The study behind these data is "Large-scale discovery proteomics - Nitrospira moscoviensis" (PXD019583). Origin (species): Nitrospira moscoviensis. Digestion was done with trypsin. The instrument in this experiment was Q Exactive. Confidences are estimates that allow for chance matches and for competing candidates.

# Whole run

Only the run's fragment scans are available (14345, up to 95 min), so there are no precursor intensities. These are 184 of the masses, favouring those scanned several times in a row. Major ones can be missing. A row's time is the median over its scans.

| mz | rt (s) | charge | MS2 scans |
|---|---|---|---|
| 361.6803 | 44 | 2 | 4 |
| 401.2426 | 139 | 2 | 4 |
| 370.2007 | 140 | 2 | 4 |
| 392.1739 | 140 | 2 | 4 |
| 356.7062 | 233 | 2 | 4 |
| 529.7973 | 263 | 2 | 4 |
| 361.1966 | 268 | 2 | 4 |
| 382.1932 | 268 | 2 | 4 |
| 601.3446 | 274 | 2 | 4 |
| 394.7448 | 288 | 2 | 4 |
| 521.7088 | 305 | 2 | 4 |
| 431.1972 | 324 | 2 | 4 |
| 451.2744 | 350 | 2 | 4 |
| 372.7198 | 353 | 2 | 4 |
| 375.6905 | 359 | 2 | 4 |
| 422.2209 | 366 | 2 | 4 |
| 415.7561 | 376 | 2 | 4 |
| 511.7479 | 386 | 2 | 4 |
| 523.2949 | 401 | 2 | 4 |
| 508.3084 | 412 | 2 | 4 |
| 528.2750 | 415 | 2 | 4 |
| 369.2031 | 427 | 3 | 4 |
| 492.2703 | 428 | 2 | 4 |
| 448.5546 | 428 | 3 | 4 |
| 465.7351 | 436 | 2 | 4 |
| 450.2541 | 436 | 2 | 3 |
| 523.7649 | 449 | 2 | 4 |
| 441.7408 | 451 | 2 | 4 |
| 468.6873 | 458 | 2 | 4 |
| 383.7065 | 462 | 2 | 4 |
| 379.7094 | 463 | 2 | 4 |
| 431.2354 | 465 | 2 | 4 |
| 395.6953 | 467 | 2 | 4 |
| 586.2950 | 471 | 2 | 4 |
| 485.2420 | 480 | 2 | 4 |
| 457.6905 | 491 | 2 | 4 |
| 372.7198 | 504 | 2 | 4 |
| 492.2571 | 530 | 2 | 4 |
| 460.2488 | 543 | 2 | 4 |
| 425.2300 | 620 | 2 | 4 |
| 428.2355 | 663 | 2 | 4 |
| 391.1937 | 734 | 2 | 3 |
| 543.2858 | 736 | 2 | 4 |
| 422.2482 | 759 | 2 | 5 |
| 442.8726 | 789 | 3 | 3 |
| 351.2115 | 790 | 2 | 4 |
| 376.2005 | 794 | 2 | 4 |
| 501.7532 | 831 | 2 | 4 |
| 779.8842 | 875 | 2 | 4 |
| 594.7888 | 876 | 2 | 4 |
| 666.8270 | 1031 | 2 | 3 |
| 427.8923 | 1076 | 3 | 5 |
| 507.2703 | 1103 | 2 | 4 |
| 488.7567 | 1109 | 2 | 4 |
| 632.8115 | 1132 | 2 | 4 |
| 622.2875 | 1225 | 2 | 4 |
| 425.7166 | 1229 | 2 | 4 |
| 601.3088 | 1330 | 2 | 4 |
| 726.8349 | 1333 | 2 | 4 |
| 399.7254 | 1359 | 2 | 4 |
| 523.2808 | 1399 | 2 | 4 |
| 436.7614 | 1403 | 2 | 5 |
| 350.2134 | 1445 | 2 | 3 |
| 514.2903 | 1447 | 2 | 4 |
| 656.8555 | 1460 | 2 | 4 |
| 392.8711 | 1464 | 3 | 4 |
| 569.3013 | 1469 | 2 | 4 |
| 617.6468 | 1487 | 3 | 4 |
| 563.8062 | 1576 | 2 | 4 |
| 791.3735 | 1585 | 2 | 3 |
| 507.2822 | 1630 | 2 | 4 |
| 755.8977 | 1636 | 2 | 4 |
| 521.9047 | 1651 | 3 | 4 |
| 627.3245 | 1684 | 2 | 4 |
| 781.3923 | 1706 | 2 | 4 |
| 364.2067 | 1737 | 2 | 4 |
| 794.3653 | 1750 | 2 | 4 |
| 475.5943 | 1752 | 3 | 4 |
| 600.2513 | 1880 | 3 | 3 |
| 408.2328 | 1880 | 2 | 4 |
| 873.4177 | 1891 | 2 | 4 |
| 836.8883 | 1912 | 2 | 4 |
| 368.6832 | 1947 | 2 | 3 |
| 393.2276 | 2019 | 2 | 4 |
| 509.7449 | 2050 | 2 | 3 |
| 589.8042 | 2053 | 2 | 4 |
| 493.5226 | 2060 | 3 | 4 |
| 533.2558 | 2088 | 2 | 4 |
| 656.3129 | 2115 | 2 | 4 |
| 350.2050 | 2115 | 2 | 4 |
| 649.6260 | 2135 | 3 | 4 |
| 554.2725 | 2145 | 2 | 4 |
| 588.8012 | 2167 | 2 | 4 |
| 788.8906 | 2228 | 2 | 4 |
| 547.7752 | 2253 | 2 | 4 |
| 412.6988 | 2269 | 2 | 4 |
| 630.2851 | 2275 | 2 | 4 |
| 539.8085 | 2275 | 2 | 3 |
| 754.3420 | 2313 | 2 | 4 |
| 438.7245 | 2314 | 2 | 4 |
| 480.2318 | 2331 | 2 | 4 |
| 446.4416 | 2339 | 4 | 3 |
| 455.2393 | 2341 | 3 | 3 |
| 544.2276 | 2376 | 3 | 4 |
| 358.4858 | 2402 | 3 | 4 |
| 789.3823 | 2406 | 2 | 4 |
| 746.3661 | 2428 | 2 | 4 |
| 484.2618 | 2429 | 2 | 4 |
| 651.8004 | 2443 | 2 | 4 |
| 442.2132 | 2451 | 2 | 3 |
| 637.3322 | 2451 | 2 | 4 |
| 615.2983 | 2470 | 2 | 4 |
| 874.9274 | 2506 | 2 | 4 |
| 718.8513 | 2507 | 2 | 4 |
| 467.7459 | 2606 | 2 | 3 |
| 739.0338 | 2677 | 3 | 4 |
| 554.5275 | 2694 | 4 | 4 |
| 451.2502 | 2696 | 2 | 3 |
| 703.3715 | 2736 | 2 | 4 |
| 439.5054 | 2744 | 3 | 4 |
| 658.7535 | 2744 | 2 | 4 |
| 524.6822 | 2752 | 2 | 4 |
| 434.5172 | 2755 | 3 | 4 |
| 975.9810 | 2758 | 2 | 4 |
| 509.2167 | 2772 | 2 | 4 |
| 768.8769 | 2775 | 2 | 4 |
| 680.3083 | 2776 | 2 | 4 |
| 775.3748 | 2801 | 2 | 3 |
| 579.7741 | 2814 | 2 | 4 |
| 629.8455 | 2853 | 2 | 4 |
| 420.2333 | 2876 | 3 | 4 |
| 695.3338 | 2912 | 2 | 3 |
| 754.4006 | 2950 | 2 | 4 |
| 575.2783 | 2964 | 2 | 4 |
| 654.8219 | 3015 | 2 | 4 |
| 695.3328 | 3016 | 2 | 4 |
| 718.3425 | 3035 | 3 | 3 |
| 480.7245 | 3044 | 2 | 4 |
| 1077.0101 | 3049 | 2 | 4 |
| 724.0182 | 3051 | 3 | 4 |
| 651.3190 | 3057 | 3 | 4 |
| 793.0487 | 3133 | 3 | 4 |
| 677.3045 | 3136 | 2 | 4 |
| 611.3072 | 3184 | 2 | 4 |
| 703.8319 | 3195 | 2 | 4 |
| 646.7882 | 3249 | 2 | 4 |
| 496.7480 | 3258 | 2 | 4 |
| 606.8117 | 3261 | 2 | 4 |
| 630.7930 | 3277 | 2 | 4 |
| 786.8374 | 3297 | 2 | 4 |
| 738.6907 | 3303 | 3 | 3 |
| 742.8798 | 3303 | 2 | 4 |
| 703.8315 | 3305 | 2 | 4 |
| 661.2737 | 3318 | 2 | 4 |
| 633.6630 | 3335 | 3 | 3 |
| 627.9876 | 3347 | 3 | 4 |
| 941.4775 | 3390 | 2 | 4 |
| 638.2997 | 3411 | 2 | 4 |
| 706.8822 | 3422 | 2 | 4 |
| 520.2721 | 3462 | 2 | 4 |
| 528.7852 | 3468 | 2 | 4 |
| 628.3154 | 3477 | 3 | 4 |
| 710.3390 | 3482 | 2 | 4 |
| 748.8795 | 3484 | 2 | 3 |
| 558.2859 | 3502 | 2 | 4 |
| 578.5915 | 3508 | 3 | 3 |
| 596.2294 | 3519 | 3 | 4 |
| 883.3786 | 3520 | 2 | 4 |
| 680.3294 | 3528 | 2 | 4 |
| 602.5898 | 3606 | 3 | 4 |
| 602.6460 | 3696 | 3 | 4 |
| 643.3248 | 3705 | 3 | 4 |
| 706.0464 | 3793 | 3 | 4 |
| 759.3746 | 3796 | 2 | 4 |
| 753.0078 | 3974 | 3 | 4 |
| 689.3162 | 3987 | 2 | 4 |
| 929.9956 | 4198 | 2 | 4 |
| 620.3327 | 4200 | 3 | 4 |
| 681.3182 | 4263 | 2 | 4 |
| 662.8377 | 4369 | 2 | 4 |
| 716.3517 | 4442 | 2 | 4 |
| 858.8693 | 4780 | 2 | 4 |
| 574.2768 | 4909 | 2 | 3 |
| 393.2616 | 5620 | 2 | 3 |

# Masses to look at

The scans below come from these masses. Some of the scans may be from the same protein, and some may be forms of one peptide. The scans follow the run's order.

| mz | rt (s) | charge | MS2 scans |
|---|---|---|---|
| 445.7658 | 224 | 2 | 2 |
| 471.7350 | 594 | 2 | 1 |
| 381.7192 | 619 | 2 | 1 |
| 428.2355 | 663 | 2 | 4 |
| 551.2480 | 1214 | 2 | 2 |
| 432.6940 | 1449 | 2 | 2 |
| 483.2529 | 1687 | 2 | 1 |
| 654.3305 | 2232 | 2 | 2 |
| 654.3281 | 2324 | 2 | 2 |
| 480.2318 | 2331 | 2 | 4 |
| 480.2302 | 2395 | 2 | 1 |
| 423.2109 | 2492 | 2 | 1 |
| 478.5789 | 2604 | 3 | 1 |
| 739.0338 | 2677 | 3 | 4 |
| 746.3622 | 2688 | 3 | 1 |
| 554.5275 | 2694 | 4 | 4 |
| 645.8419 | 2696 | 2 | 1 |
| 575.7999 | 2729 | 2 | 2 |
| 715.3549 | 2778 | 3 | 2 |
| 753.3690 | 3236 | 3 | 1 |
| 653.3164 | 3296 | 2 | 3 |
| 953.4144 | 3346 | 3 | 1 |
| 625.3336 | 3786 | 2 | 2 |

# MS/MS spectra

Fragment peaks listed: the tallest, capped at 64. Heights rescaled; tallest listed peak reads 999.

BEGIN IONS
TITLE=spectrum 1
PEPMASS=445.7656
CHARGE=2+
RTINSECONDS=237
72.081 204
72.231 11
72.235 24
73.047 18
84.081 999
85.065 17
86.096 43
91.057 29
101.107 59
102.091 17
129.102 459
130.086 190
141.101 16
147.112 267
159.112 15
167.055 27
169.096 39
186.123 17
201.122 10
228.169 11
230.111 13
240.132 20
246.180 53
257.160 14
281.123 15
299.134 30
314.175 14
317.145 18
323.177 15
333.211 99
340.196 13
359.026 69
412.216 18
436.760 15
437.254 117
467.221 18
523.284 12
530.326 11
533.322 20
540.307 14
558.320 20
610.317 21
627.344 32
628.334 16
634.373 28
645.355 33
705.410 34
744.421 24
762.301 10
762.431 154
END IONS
Ranked matches:
- KGATSISVK (confidence 99%)
From: Plastocyanin-like domain-containing protein (NITMOv2_3660, A0A0K2GHG0)
What each peak is:
immonium V 72.081
immonium K-NH3 84.081
immonium L/I 86.096
a1 101.107
y1-H2O 129.102
y1-NH3 130.086
y1 147.112
b2-NH3 169.096
b2 186.123
int. SI 201.122
y2-H2O 228.169
int. GAT 230.111
b3-NH3 240.132
y2 246.180
b3 257.160
b7-H2O^2 314.175
int. GATS 317.145
b7^2 323.177
y3 333.211
b4-H2O 340.196
p-H2O^2 436.760
p-NH3^2 437.254
a6 530.326
y5 533.322
b6-H2O 540.307
b6 558.320
b7-H2O 627.344
y6 634.373
b7 645.355
y7 705.410
b8 744.421
y8 762.431

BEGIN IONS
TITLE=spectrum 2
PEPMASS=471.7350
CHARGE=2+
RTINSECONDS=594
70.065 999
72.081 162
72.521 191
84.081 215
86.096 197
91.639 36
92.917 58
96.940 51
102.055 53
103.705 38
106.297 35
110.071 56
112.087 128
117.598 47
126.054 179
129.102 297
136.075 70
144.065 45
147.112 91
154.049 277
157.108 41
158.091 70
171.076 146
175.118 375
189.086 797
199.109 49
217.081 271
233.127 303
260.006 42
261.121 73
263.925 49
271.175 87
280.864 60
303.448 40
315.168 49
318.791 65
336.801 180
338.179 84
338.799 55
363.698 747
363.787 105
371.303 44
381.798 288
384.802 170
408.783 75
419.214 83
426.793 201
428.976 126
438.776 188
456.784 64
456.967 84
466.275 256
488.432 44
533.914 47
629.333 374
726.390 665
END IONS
Ranked matches:
- SEPYKYR (confidence 98%)
From: Plastocyanin-like domain-containing protein (NITMOv2_3660, A0A0K2GHG0)
What each peak is:
immonium P 70.065
immonium K-NH3 84.081
immonium E 102.055
immonium R-NH3 112.087
immonium Y 136.075
y1-H2O 157.108
y1-NH3 158.091
y1 175.118
a2 189.086
b2 217.081
int. PY-CO 233.127
int. PY 261.121
y4^2 315.168
y2 338.179
y5^2 363.698
y6-H2O^2 419.214
y3 466.275
y4 629.333
y5 726.390

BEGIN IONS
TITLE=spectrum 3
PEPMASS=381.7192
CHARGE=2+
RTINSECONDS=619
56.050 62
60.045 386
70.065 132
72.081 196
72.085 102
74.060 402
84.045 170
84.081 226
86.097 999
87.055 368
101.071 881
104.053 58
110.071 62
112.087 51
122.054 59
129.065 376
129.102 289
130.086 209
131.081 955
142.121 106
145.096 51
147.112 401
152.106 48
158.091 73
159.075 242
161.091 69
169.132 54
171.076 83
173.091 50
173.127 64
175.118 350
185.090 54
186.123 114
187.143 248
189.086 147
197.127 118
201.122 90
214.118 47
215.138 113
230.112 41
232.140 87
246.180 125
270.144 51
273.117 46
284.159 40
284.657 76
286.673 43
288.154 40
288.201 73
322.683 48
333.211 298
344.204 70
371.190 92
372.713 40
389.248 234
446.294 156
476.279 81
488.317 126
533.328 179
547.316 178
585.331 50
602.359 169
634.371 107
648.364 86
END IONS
Compared with scan 1, the neutral mass is about 128.09 Da lighter. Shared peaks include scan 1's y1, y2, y3, y5 and y6. Moved by the same mass: scan 1's b3 to 129.065 (b2 here).
Ranked matches:
- GATSISVK (confidence 99%)
From: Plastocyanin-like domain-containing protein (NITMOv2_3660, A0A0K2GHG0)
What each peak is:
immonium S 60.045
immonium V 72.081
immonium T 74.060
immonium K-NH3 84.081
immonium L/I 86.097
a2 101.071
b2 129.065
y1-H2O 129.102
y1-NH3 130.086
y1 147.112
y4-NH3^2 215.138
b3 230.112
y2 246.180
int. SIS-H2O 270.144
int. SIS 288.154
y3 333.211
y7-H2O^2 344.204
p-H2O^2 372.713
y4 446.294
y5 533.328
y6 634.371
Probable second peptide in the scan: SANVTLR, 2+, precursor 380.72. Ions: b2 159.075, y1 175.118, b3 273.117, y2 288.201, y3 389.248, y4 488.317, y5 602.359

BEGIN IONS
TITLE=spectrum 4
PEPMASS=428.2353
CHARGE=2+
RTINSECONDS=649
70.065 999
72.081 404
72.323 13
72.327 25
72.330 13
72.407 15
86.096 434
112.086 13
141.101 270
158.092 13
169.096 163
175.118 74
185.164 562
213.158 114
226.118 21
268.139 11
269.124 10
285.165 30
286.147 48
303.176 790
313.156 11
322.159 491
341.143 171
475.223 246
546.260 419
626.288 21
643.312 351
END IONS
Ranked matches:
- VLPAGDQR (confidence 99%)
From: Plastocyanin-like domain-containing protein (NITMOv2_3660, A0A0K2GHG0)
What each peak is:
immonium P 70.065
immonium V 72.081
immonium L/I 86.096
immonium R-NH3 112.086
int. PA-CO 141.101
y1-NH3 158.092
int. PA 169.096
y1 175.118
a2 185.164
b2 213.158
int. PAG 226.118
y2-H2O 285.165
y2-NH3 286.147
y2 303.176
y6-H2O^2 313.156
y6^2 322.159
int. PAGD 341.143
y4 475.223
y5 546.260
y6-NH3 626.288
y6 643.312

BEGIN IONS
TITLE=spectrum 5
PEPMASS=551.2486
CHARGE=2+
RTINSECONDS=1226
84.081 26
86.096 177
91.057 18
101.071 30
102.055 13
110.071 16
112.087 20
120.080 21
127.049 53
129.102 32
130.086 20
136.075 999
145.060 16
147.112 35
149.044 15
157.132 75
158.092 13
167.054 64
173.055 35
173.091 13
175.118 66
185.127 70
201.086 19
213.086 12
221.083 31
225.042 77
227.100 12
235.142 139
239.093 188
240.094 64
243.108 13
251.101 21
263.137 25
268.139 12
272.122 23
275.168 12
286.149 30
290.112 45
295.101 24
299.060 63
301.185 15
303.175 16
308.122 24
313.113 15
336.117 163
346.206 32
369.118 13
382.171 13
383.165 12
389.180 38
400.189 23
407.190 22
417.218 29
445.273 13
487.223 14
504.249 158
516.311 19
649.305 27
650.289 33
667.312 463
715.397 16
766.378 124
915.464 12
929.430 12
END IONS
Ranked matches:
- GDYVYSNQR (confidence 99%)
From: Plastocyanin-like domain-containing protein (NITMOv2_3660, A0A0K2GHG0)
What each peak is:
immonium Q 101.071
immonium R-NH3 112.087
immonium Y 136.075
a2 145.060
y1-NH3 158.092
b2 173.055
y1 175.118
int. YV-CO 235.142
int. NQ 243.108
int. YS 251.101
int. YV 263.137
y2-NH3 286.149
y2 303.175
a3 308.122
b3 336.117
y3-NH3 400.189
y3 417.218
y4-NH3 487.223
y4 504.249
y5-H2O 649.305
y5-NH3 650.289
y5 667.312
y6 766.378

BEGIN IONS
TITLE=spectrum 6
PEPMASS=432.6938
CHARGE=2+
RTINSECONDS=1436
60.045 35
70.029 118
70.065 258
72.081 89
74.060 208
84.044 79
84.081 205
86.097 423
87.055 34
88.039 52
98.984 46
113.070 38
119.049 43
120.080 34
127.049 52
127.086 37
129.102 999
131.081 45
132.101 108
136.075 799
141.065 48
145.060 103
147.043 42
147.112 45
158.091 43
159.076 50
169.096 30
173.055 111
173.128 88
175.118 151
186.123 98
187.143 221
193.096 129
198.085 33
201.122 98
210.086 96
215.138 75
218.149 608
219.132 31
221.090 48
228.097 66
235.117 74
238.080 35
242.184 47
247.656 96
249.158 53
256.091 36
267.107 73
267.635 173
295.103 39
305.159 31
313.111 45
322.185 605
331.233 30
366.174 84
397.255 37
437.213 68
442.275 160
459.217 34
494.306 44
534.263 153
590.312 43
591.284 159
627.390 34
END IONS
Ranked matches:
- N(+0.98)GTGPDFR (confidence 99%)
From: Plastocyanin-like domain-containing protein (NITMOv2_3660, A0A0K2GHG0)
What each peak is:
immonium P 70.065
immonium T 74.060
a1 88.039
immonium F 120.080
a2 145.060
y1-NH3 158.091
b2 173.055
y1 175.118
b3-H2O 256.091
y4^2 267.635
y2-NH3 305.159
b4-H2O 313.111
y2 322.185
y7-H2O^2 366.174
y3 437.213
y4 534.263
y5 591.284

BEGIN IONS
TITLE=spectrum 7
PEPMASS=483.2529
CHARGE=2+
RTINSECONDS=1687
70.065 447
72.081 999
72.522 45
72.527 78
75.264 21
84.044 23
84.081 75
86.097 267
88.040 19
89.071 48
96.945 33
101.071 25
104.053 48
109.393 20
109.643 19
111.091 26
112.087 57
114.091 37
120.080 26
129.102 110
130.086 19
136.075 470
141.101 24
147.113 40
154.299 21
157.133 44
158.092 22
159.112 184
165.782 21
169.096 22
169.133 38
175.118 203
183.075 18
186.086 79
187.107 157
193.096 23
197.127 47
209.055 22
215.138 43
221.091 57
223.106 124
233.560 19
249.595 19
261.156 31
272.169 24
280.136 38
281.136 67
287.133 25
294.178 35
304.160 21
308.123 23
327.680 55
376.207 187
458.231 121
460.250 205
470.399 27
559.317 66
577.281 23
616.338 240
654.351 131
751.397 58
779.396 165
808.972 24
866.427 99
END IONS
Ranked matches:
- VSYGVGVER (confidence 99%)
From: Large ribosomal subunit protein bL19 (rplS, A0A0K2GG95)
What each peak is:
immonium V 72.081
immonium E-H2O 84.044
immonium R-NH3 112.087
immonium Y 136.075
y1-NH3 158.092
a2 159.112
b2-H2O 169.096
y1 175.118
b2 187.107
int. YG-CO 193.096
int. YG 221.091
y2-NH3 287.133
y2 304.160
int. SYG 308.123
y4 460.250
y5 559.317
y6 616.338
y7 779.396
y8 866.427

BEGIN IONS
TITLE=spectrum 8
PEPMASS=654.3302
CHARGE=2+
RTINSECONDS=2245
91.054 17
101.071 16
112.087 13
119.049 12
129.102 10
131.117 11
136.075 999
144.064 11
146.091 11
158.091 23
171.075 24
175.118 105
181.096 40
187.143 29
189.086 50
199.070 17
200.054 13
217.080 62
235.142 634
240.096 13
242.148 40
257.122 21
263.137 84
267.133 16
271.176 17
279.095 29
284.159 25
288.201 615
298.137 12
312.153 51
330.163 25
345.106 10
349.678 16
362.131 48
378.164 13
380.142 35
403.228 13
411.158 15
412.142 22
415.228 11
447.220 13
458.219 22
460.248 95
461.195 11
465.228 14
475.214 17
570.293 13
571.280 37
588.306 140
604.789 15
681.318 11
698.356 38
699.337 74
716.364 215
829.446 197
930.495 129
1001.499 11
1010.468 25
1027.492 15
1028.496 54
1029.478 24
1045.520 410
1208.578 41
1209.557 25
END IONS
Ranked matches:
- VYN(+0.98)TIQQGDLR (confidence 99%)
From: Plastocyanin-like domain-containing protein (NITMOv2_3660, A0A0K2GHG0)
What each peak is:
immonium Q 101.071
immonium R-NH3 112.087
immonium Y 136.075
y1-NH3 158.091
y1 175.118
int. N(+0.98)T-CO 189.086
int. N(+0.98)T-H2O 199.070
int. N(+0.98)T 217.080
a2 235.142
int. IQ 242.148
int. QQ 257.122
b2 263.137
y2-NH3 271.176
int. YN(+0.98) 279.095
y2 288.201
int. N(+0.98)TI-H2O 312.153
int. N(+0.98)TI 330.163
y6-H2O^2 349.678
int. YN(+0.98)T-H2O 362.131
b3 378.164
int. YN(+0.98)T 380.142
y3 403.228
y7^2 415.228
int. N(+0.98)TIQ 458.219
y4 460.248
b4-H2O 461.195
y5-H2O 570.293
y5-NH3 571.280
y5 588.306
y6-H2O 698.356
y6-NH3 699.337
y6 716.364
y7 829.446
y8 930.495
y9-NH3 1028.496
y9 1045.520
y10 1208.578

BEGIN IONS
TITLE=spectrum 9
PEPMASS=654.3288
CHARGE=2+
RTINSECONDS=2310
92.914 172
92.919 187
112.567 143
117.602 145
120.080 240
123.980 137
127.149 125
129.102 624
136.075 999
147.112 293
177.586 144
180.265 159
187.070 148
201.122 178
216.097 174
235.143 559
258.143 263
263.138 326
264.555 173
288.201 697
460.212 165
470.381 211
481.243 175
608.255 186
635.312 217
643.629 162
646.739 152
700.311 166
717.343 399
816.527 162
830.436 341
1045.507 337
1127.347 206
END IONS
Ranked matches:
- VYNTIQQ(+0.98)GDLR (confidence 45%)
- VYNTIQ(+0.98)QGDLR (confidence 15%)
From: Plastocyanin-like domain-containing protein (NITMOv2_3660, A0A0K2GHG0), if the peptide is right
What each peak is for the leading candidate:
immonium Y 136.075
int. Q(+0.98)G 187.070
int. NT 216.097
a2 235.143
b2 263.138
y2 288.201
b4-H2O 460.212
y6-NH3 700.311
y6 717.343
y7 830.436
y9 1045.507

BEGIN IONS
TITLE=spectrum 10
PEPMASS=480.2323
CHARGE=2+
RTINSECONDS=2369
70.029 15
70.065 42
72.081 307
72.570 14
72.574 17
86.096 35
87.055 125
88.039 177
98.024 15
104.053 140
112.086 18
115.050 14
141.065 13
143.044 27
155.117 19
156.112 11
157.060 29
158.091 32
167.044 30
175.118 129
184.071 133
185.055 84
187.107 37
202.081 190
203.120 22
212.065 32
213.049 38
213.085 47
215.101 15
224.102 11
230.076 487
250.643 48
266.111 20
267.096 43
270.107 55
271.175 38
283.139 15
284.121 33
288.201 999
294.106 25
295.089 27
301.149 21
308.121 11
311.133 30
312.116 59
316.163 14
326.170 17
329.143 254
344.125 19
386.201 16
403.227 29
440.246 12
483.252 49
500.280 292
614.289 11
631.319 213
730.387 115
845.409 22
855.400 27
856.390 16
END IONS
Ranked matches:
- NDVMPDLR (confidence 99%)
From: Plastocyanin-like domain-containing protein (NITMOv2_3660, A0A0K2GHG0)
What each peak is:
immonium P 70.065
immonium V 72.081
immonium L/I 86.096
a1 87.055
immonium D 88.039
immonium M 104.053
immonium R-NH3 112.086
y1-NH3 158.091
y1 175.118
int. DV-CO 187.107
a2 202.081
b2-H2O 212.065
b2-NH3 213.049
int. PD 213.085
int. DV 215.101
b2 230.076
y4^2 250.643
y2-NH3 271.175
y2 288.201
a3 301.149
b3-H2O 311.133
b3-NH3 312.116
y5^2 316.163
int. PDL 326.170
b3 329.143
int. MPD 344.125
y3-NH3 386.201
y3 403.227
y4-NH3 483.252
y4 500.280
y5-NH3 614.289
y5 631.319
y6 730.387
y7 845.409

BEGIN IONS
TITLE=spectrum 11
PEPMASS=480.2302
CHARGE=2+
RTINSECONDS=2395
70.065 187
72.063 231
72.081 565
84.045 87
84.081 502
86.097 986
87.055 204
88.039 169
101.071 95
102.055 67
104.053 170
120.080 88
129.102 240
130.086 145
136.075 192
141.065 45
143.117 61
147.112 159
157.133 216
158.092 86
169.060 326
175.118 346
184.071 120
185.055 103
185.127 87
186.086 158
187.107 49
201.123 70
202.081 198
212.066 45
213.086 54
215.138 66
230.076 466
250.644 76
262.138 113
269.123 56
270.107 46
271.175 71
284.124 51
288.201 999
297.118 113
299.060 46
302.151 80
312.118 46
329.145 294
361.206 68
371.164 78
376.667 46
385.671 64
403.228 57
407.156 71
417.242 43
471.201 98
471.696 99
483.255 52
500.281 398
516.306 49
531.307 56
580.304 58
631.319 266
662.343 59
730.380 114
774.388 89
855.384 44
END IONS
The same precursor as scan 10 and at about the same time. Shared peaks include that scan's b2, b3, y1, y2, y3, y4, y4^2 and y5.
Ranked matches:
- NDVMPDLR (confidence 99%)
From: Plastocyanin-like domain-containing protein (NITMOv2_3660, A0A0K2GHG0)
What each peak is:
immonium P 70.065
immonium V 72.081
immonium L/I 86.097
a1 87.055
immonium D 88.039
immonium M 104.053
y1-NH3 158.092
y1 175.118
a2 202.081
b2-H2O 212.066
int. PD 213.086
b2 230.076
y4^2 250.644
y2-NH3 271.175
y2 288.201
b3-NH3 312.118
b3 329.145
y3 403.228
y4-NH3 483.255
y4 500.281
y5 631.319

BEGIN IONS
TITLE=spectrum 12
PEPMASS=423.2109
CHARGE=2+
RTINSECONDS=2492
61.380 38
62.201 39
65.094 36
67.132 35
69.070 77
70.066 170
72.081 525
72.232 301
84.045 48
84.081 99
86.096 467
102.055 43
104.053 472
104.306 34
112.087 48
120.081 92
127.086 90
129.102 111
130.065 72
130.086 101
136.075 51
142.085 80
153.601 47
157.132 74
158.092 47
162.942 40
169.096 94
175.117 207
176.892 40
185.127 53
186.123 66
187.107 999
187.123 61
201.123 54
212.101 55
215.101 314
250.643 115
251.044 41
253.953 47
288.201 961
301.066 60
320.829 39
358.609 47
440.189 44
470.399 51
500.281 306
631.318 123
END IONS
Against scan 11, the neutral mass is about 114.04 Da lighter. The peaks in common include scan 11's y1, y2, y4, y4^2 and y5. Moved by the same mass: scan 11's b3 to 215.101 (b2 here).
Ranked matches:
- DVMPDLR (confidence 85%)
From: Plastocyanin-like domain-containing protein (NITMOv2_3660, A0A0K2GHG0)
What each peak is:
immonium P 70.066
immonium V 72.081
immonium L/I 86.096
immonium M 104.053
immonium R-NH3 112.087
y1-NH3 158.092
y1 175.117
a2 187.107
b2 215.101
y4^2 250.643
y2 288.201
y4 500.281
y5 631.318

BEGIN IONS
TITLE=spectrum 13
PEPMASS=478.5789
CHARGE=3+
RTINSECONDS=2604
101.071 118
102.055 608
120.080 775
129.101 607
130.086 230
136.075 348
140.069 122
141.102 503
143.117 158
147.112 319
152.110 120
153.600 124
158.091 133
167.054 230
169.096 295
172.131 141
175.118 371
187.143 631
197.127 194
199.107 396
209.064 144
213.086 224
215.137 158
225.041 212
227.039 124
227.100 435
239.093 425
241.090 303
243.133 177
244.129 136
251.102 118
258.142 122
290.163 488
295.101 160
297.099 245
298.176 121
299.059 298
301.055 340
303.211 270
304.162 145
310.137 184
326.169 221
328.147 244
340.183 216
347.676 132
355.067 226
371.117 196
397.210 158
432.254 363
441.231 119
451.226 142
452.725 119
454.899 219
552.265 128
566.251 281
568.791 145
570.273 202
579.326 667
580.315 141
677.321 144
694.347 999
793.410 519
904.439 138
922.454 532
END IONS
Ranked matches:
- APETIEVDFERK (confidence 99%)
From: Plastocyanin-like domain-containing protein (NITMOv2_3660, A0A0K2GHG0)
What each peak is:
immonium E 102.055
immonium F 120.080
y1-H2O 129.101
y1-NH3 130.086
a2 141.102
y1 147.112
y2^2 152.110
b2 169.096
y4^2 290.163
y2 303.211
int. PET-H2O 310.137
int. PET 328.147
y5^2 347.676
y6^2 397.210
y3 432.254
int. PETI 441.231
y7-H2O^2 452.725
y11^3 454.899
y9^2 568.791
int. PETIE 570.273
y4 579.326
y5-NH3 677.321
y5 694.347
y6 793.410
y7-H2O 904.439
y7 922.454

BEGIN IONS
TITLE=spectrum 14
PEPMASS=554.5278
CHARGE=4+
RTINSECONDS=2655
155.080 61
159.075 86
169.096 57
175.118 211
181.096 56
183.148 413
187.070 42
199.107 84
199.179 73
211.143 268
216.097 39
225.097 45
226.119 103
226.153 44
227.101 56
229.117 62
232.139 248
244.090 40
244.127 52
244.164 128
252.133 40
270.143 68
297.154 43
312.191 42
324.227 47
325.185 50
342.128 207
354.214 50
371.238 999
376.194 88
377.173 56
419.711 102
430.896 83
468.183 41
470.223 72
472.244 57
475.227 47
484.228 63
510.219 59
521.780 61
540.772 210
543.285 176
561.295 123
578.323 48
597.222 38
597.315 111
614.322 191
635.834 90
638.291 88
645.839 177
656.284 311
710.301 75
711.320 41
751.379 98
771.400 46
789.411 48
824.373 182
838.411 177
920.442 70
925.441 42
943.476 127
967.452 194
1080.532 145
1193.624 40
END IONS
Ranked matches:
- ADKPEDPATPIIESHAGDPVR (confidence 99%)
From: Plastocyanin-like domain-containing protein (NITMOv2_3660, A0A0K2GHG0)
What each peak is:
a2 159.075
int. PA 169.096
y1 175.118
int. TP-H2O 181.096
int. PI-CO 183.148
b2 187.070
int. TP 199.107
int. PI 211.143
int. SH 225.097
int. KP 226.153
int. PE 227.101
int. AGD 244.090
int. DK 244.127
int. PAT-H2O 252.133
int. PAT 270.143
b3-H2O 297.154
int. TPI 312.191
int. PII 324.227
int. PED 342.128
y3-NH3 354.214
y3 371.238
y7^2 376.194
b7^2 377.173
y8^2 419.711
y12^3 430.896
int. DKPE 470.223
y9-H2O^2 475.227
y9^2 484.228
int. PEDPA 510.219
y10^2 540.772
y5 543.285
y11^2 597.315
y6 614.322
y12^2 645.839
b6 656.284
y7 751.379
y15-H2O^2 771.400
b8 824.373
y8 838.411
y9 967.452
y10 1080.532
y11 1193.624

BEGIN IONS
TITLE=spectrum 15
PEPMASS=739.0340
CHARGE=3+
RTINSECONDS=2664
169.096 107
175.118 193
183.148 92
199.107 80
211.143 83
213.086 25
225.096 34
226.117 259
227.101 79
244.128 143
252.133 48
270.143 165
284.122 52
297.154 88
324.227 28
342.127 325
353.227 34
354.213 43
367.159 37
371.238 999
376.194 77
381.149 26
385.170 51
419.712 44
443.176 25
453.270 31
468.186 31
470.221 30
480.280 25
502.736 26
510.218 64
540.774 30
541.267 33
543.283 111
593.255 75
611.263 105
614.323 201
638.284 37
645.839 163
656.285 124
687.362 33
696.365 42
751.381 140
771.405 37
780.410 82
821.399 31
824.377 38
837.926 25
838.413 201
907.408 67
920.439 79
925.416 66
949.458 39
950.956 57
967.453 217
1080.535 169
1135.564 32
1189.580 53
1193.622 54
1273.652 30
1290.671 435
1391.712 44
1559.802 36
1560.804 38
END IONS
Same neutral mass as scan 14, in a different charge state and at about the same time. Recurring here: that scan's y7^2, y8, y8^2, y9, y10, y10^2, y11 and y12^2.
Ranked matches:
- ADKPEDPATPIIESHAGDPVR (confidence 99%)
From: Plastocyanin-like domain-containing protein (NITMOv2_3660, A0A0K2GHG0)
What each peak is:
int. PA 169.096
y1 175.118
int. PI-CO 183.148
int. TP 199.107
int. PI 211.143
int. DP 213.086
int. SH 225.096
int. PE 227.101
int. DK 244.128
int. PAT-H2O 252.133
int. PAT 270.143
int. DPA 284.122
b3-H2O 297.154
int. PII 324.227
int. PED 342.127
y3-H2O 353.227
y3-NH3 354.213
y3 371.238
y7^2 376.194
int. HAGD 381.149
int. DPAT 385.170
y8^2 419.712
int. PIIE 453.270
int. DKPE 470.221
int. PATPI 480.280
b10-H2O^2 502.736
int. PEDPA 510.218
y10^2 540.774
y5 543.283
int. PEDPAT 611.263
y6 614.323
b6-H2O 638.284
y12^2 645.839
b6 656.285
y13-H2O^2 687.362
y13^2 696.365
y7 751.381
y15-H2O^2 771.405
y15^2 780.410
b8 824.377
y16^2 837.926
y8 838.413
b9-H2O 907.408
b9 925.416
y18^2 950.956
y9 967.453
y10 1080.535
b11 1135.564
y11 1193.622
y12-NH3 1273.652
y12 1290.671
y13 1391.712
y15 1559.802
y15 isotope 1560.804

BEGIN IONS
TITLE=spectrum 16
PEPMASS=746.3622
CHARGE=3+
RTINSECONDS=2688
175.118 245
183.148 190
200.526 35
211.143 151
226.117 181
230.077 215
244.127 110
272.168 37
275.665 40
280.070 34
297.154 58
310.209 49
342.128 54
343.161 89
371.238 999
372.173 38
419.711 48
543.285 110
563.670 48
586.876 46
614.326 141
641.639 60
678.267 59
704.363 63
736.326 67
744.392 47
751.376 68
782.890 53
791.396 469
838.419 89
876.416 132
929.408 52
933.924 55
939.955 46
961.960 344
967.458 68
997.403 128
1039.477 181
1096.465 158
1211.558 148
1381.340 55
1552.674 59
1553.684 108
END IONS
Against scan 14, this peptide measures about 21.98 Da heavier. Shared peaks include scan 14's y1, y3, y5, y6, y7, y8, y8^2 and y9. Shifted by that mass: that scan's b6 to 678.267.
Ranked matches:
- ADKPEDPATPIIESHAGDPVR with a sodium ion in place of a proton (+21.982 Da) (unlocalised) (confidence 90%)
From: Plastocyanin-like domain-containing protein (NITMOv2_3660, A0A0K2GHG0)
What each peak is:
y1 175.118
int. PI-CO 183.148
int. PI 211.143
int. DK 244.127
b3-H2O 297.154
y3 371.238
y8^2 419.711
y5 543.285
y6 614.326
y18^3 641.639
b6 678.267
y7 751.376
y8 838.419
b17^2 876.416
b18^2 933.924
y18^2 961.960
y9 967.458

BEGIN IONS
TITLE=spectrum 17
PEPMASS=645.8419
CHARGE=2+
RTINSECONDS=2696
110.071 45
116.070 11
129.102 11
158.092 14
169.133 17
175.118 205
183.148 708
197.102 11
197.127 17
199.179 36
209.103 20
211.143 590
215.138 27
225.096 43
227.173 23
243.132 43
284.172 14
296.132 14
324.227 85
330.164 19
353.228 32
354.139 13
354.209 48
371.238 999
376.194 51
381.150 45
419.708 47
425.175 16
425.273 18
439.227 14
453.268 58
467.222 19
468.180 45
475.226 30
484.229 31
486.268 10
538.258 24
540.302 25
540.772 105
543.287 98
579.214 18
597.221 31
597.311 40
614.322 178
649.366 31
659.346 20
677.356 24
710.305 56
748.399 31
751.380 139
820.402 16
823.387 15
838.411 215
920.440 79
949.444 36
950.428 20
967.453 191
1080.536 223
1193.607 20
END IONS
Compared with scan 15, the neutral mass is about 924.41 Da lighter. The peaks in common include scan 15's y7, y7^2, y8, y8^2, y9, y10, y10^2 and y11.
Ranked matches:
- PIIESHAGDPVR (confidence 99%)
From: Plastocyanin-like domain-containing protein (NITMOv2_3660, A0A0K2GHG0)
What each peak is:
immonium H 110.071
y1-NH3 158.092
int. PV-CO 169.133
y1 175.118
a2 183.148
int. SH-CO 197.102
int. PV 197.127
int. II-CO 199.179
int. HA 209.103
b2 211.143
int. IE-CO 215.138
int. SH 225.096
int. II 227.173
int. IE 243.132
int. SHA 296.132
b3 324.227
int. IES 330.164
y3-H2O 353.228
int. ESH 354.139
y3-NH3 354.209
y3 371.238
y7^2 376.194
int. HAGD 381.150
y8^2 419.708
int. ESHA 425.175
a4 425.273
b4 453.268
int. IESH 467.222
y9-H2O^2 475.226
y9^2 484.229
y4 486.268
b5 540.302
y10^2 540.772
y5 543.287
y11^2 597.311
y6 614.322
a6 649.366
b6-H2O 659.346
b6 677.356
b7 748.399
y7 751.380
y8-H2O 820.402
y8 838.411
b9 920.440
y9-H2O 949.444
y9-NH3 950.428
y9 967.453
y10 1080.536
y11 1193.607

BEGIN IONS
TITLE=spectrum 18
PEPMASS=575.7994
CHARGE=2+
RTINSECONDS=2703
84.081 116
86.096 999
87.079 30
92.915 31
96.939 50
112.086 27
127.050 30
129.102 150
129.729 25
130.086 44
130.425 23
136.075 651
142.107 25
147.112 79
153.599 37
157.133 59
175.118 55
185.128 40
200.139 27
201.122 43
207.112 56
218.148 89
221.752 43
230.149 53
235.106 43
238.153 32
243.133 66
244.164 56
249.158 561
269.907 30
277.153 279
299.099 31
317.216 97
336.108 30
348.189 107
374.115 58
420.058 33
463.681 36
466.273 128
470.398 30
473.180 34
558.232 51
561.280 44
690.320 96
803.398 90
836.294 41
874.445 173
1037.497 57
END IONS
Ranked matches:
- IYALEEDVAK (confidence 99%)
From: Plastocyanin-like domain-containing protein (NITMOv2_3660, A0A0K2GHG0)
What each peak is:
immonium K-NH3 84.081
immonium L/I 86.096
y1-H2O 129.102
y1-NH3 130.086
immonium Y 136.075
y1 147.112
int. AL-CO 157.133
int. AL 185.128
y2-H2O 200.139
y2-NH3 201.122
int. YA-CO 207.112
y2 218.148
int. YA 235.106
int. LE 243.133
a2 249.158
b2 277.153
y3 317.216
b3 348.189
int. EED 374.115
y5 561.280
y6 690.320
y7 803.398
y8 874.445
y9 1037.497

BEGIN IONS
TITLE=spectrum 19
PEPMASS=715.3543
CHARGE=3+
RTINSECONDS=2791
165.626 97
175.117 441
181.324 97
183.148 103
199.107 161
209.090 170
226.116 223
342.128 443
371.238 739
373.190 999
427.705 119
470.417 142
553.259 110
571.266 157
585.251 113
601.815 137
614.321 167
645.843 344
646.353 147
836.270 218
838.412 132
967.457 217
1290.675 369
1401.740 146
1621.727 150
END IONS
Relative to scan 15, this peptide measures about 71.04 Da lighter. The peaks in common include scan 15's y1, y3, y6, y8, y9, y12 and y12^2. Shifted by that mass: scan 15's b6 to 585.251 (b5 here).
Ranked matches:
- DKPEDPATPIIESHAGDPVR (confidence 90%)
From: Plastocyanin-like domain-containing protein (NITMOv2_3660, A0A0K2GHG0)
What each peak is:
y1 175.117
int. TP 199.107
b2-H2O 226.116
int. PED 342.128
y3 371.238
b8^2 427.705
b5 585.251
y6 614.321
y12^2 645.843
y8 838.412
y9 967.457
y12 1290.675

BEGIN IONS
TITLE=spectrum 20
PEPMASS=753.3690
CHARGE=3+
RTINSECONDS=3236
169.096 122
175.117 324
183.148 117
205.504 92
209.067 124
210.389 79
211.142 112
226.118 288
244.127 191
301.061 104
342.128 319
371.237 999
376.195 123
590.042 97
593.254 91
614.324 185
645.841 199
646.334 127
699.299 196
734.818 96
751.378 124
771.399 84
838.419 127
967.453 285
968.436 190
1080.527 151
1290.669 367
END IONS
Ranked matches:
- (+43.01)-ADKPEDPATPIIESHAGDPVR (confidence 40%)
From: Plastocyanin-like domain-containing protein (NITMOv2_3660, A0A0K2GHG0), if the peptide is right
What each peak is:
int. PA 169.096
y1 175.117
int. PI-CO 183.148
int. PI 211.142
int. DK 244.127
int. PED 342.128
y3 371.237
y7^2 376.195
y6 614.324
y12^2 645.841
b12^2 646.334
b6 699.299
y7 751.378
y15-H2O^2 771.399
y8 838.419
y9 967.453
b9 968.436
y10 1080.527
y12 1290.669

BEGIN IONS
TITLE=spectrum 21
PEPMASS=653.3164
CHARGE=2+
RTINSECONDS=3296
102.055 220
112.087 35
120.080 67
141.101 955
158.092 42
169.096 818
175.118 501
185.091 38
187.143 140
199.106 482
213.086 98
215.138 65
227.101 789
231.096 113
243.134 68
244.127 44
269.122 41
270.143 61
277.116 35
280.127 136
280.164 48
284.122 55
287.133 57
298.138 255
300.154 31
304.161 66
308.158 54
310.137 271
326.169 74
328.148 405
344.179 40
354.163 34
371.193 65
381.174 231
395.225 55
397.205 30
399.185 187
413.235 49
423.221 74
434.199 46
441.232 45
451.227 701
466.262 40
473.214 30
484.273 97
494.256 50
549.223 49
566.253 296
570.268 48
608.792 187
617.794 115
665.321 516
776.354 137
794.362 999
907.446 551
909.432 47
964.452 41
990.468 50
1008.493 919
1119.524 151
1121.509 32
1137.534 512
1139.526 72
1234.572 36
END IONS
Relative to scan 13, the neutral mass is about 128.10 Da lighter. Shared peaks include scan 13's b2. Moved by the same mass: that scan's y2 to 175.118 (y1 here), y3 to 304.161 (y2 here), y4 to 451.227 (y3 here), y5 to 566.253 (y4 here), y6 to 665.321 (y5 here).
Ranked matches:
- APETIEVDFER (confidence 99%)
From: Plastocyanin-like domain-containing protein (NITMOv2_3660, A0A0K2GHG0)
What each peak is:
immonium E 102.055
immonium R-NH3 112.087
immonium F 120.080
a2 141.101
y1-NH3 158.092
b2 169.096
y1 175.118
int. TI-CO 187.143
int. PE-CO 199.106
int. ET-H2O 213.086
int. TI 215.138
int. PE 227.101
int. ET 231.096
int. IE 243.134
a3 270.143
int. FE 277.116
b3-H2O 280.127
y2-NH3 287.133
b3 298.138
y2 304.161
int. PET-H2O 310.137
int. ETI-H2O 326.169
int. PET 328.148
int. ETI 344.179
a4 371.193
b4-H2O 381.174
b4 399.185
y3-NH3 434.199
int. PETI 441.232
y3 451.227
b5-H2O 494.256
y4-NH3 549.223
y4 566.253
y10-H2O^2 608.792
y10^2 617.794
y5 665.321
y6-H2O 776.354
y6 794.362
y7 907.446
y8 1008.493
y9-H2O 1119.524
y9 1137.534

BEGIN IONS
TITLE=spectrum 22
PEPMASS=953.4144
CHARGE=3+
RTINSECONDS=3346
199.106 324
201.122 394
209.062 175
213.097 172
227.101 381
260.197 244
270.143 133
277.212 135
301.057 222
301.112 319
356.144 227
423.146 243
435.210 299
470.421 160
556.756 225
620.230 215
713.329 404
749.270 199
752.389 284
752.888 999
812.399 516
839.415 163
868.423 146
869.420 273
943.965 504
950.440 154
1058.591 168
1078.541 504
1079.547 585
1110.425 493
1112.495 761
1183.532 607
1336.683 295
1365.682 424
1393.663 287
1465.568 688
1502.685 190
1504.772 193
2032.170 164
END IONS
Ranked matches:
- RQEGGGGAVGAGDAPIPEEPTYEYEDHG (confidence 90%)
From: Single-stranded DNA-binding protein (ssb, A0A0K2G806)
What each peak is:
y2 213.097
int. EGGG 301.112
int. PEE 356.144
b10^2 435.210
b13^2 556.756
y5 620.230
b8 713.329
y6 749.270
b9 812.399
b10 869.420
y9 1110.425
b13 1112.495
b14 1183.532
a16 1365.682
b16 1393.663
y12 1465.568

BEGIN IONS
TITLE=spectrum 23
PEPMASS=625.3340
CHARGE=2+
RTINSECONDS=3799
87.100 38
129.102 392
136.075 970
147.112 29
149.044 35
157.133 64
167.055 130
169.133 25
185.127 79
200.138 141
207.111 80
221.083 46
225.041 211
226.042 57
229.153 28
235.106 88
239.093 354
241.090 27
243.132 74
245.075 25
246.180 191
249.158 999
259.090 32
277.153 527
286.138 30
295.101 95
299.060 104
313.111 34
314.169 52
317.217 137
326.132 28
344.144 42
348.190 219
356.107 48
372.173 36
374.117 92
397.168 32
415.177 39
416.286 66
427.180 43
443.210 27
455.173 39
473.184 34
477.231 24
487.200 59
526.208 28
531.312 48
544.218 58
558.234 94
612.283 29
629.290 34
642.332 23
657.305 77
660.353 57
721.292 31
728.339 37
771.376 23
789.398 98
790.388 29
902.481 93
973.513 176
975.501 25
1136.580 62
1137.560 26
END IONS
Compared with scan 18, the neutral mass is about 99.07 Da heavier. Recurring here: that scan's b2 and b3. Moved by the same mass: that scan's y1 to 246.180 (y2 here), y2 to 317.217 (y3 here), y3 to 416.286 (y4 here), y5 to 660.353 (y6 here), y6 to 789.398 (y7 here).
Ranked matches:
- IYALEEDVAKV (confidence 99%)
From: Plastocyanin-like domain-containing protein (NITMOv2_3660, A0A0K2GHG0)
What each peak is:
immonium Y 136.075
int. AL-CO 157.133
int. AL 185.127
int. AK 200.138
int. YA-CO 207.111
y2-NH3 229.153
int. YA 235.106
int. LE 243.132
int. ED 245.075
y2 246.180
a2 249.158
int. EE 259.090
b2 277.153
int. DVA 286.138
int. ALE 314.169
y3 317.217
int. EDV-H2O 326.132
int. EDV 344.144
b3 348.190
int. EED-H2O 356.107
int. LEE 372.173
int. EED 374.117
int. EDVA 415.177
y4 416.286
int. ALEE 443.210
int. EEDV 473.184
int. YALE 477.231
int. LEED 487.200
y5 531.312
y6 660.353
y7-H2O 771.376
y7 789.398
y8 902.481
y9 973.513
y10 1136.580

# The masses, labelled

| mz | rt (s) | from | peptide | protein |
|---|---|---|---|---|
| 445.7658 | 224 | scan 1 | KGATSISVK | Plastocyanin-like domain-containing protein (A0A0K2GHG0) |
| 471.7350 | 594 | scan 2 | SEPYKYR | Plastocyanin-like domain-containing protein (A0A0K2GHG0) |
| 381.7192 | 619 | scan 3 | GATSISVK | Plastocyanin-like domain-containing protein (A0A0K2GHG0) |
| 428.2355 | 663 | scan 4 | VLPAGDQR | Plastocyanin-like domain-containing protein (A0A0K2GHG0) |
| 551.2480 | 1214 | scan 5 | GDYVYSNQR | Plastocyanin-like domain-containing protein (A0A0K2GHG0) |
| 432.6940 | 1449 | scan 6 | N(+0.98)GTGPDFR | Plastocyanin-like domain-containing protein (A0A0K2GHG0) |
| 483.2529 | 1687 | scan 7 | VSYGVGVER | rplS |
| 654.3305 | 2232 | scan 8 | VYN(+0.98)TIQQGDLR | Plastocyanin-like domain-containing protein (A0A0K2GHG0) |
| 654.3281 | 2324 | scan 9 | VYNTIQQ(+0.98)GDLR (only a guess) | Plastocyanin-like domain-containing protein (A0A0K2GHG0), if the peptide is right |
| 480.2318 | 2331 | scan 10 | NDVMPDLR | Plastocyanin-like domain-containing protein (A0A0K2GHG0) |
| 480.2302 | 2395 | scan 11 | NDVMPDLR | Plastocyanin-like domain-containing protein (A0A0K2GHG0) |
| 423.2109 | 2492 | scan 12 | DVMPDLR | Plastocyanin-like domain-containing protein (A0A0K2GHG0) |
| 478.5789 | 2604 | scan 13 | APETIEVDFERK | Plastocyanin-like domain-containing protein (A0A0K2GHG0) |
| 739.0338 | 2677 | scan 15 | ADKPEDPATPIIESHAGDPVR | Plastocyanin-like domain-containing protein (A0A0K2GHG0) |
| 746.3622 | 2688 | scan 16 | ADKPEDPATPIIESHAGDPVR and a sodium ion in place of a proton (+21.982 Da), position not fixed by the fragments | Plastocyanin-like domain-containing protein (A0A0K2GHG0) |
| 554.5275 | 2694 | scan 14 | ADKPEDPATPIIESHAGDPVR | Plastocyanin-like domain-containing protein (A0A0K2GHG0) |
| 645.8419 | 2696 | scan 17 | PIIESHAGDPVR | Plastocyanin-like domain-containing protein (A0A0K2GHG0) |
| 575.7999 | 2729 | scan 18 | IYALEEDVAK | Plastocyanin-like domain-containing protein (A0A0K2GHG0) |
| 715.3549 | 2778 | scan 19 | DKPEDPATPIIESHAGDPVR | Plastocyanin-like domain-containing protein (A0A0K2GHG0) |
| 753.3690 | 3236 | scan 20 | (+43.01)-ADKPEDPATPIIESHAGDPVR (only a guess) | Plastocyanin-like domain-containing protein (A0A0K2GHG0), if the peptide is right |
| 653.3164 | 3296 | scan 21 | APETIEVDFER | Plastocyanin-like domain-containing protein (A0A0K2GHG0) |
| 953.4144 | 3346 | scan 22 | RQEGGGGAVGAGDAPIPEEPTYEYEDHG | ssb |
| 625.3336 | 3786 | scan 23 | IYALEEDVAKV | Plastocyanin-like domain-containing protein (A0A0K2GHG0) |

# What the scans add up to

- Scans 1, 2, 3, 4, 5, 6, 8, 10, 11, 12, 13, 14, 15, 16, 17, 18, 19, 21 and 23: 16 peptides of Plastocyanin-like domain-containing protein (NITMOv2_3660, A0A0K2GHG0). These scans cover residues 329-336, 532-550, 868-876, 1246-1257, 1267-1277, 1456-1462, 1478-1498, 1557-1565 and 1579-1586 of its 1614 residues. Scans 9 and 20 may belong here too.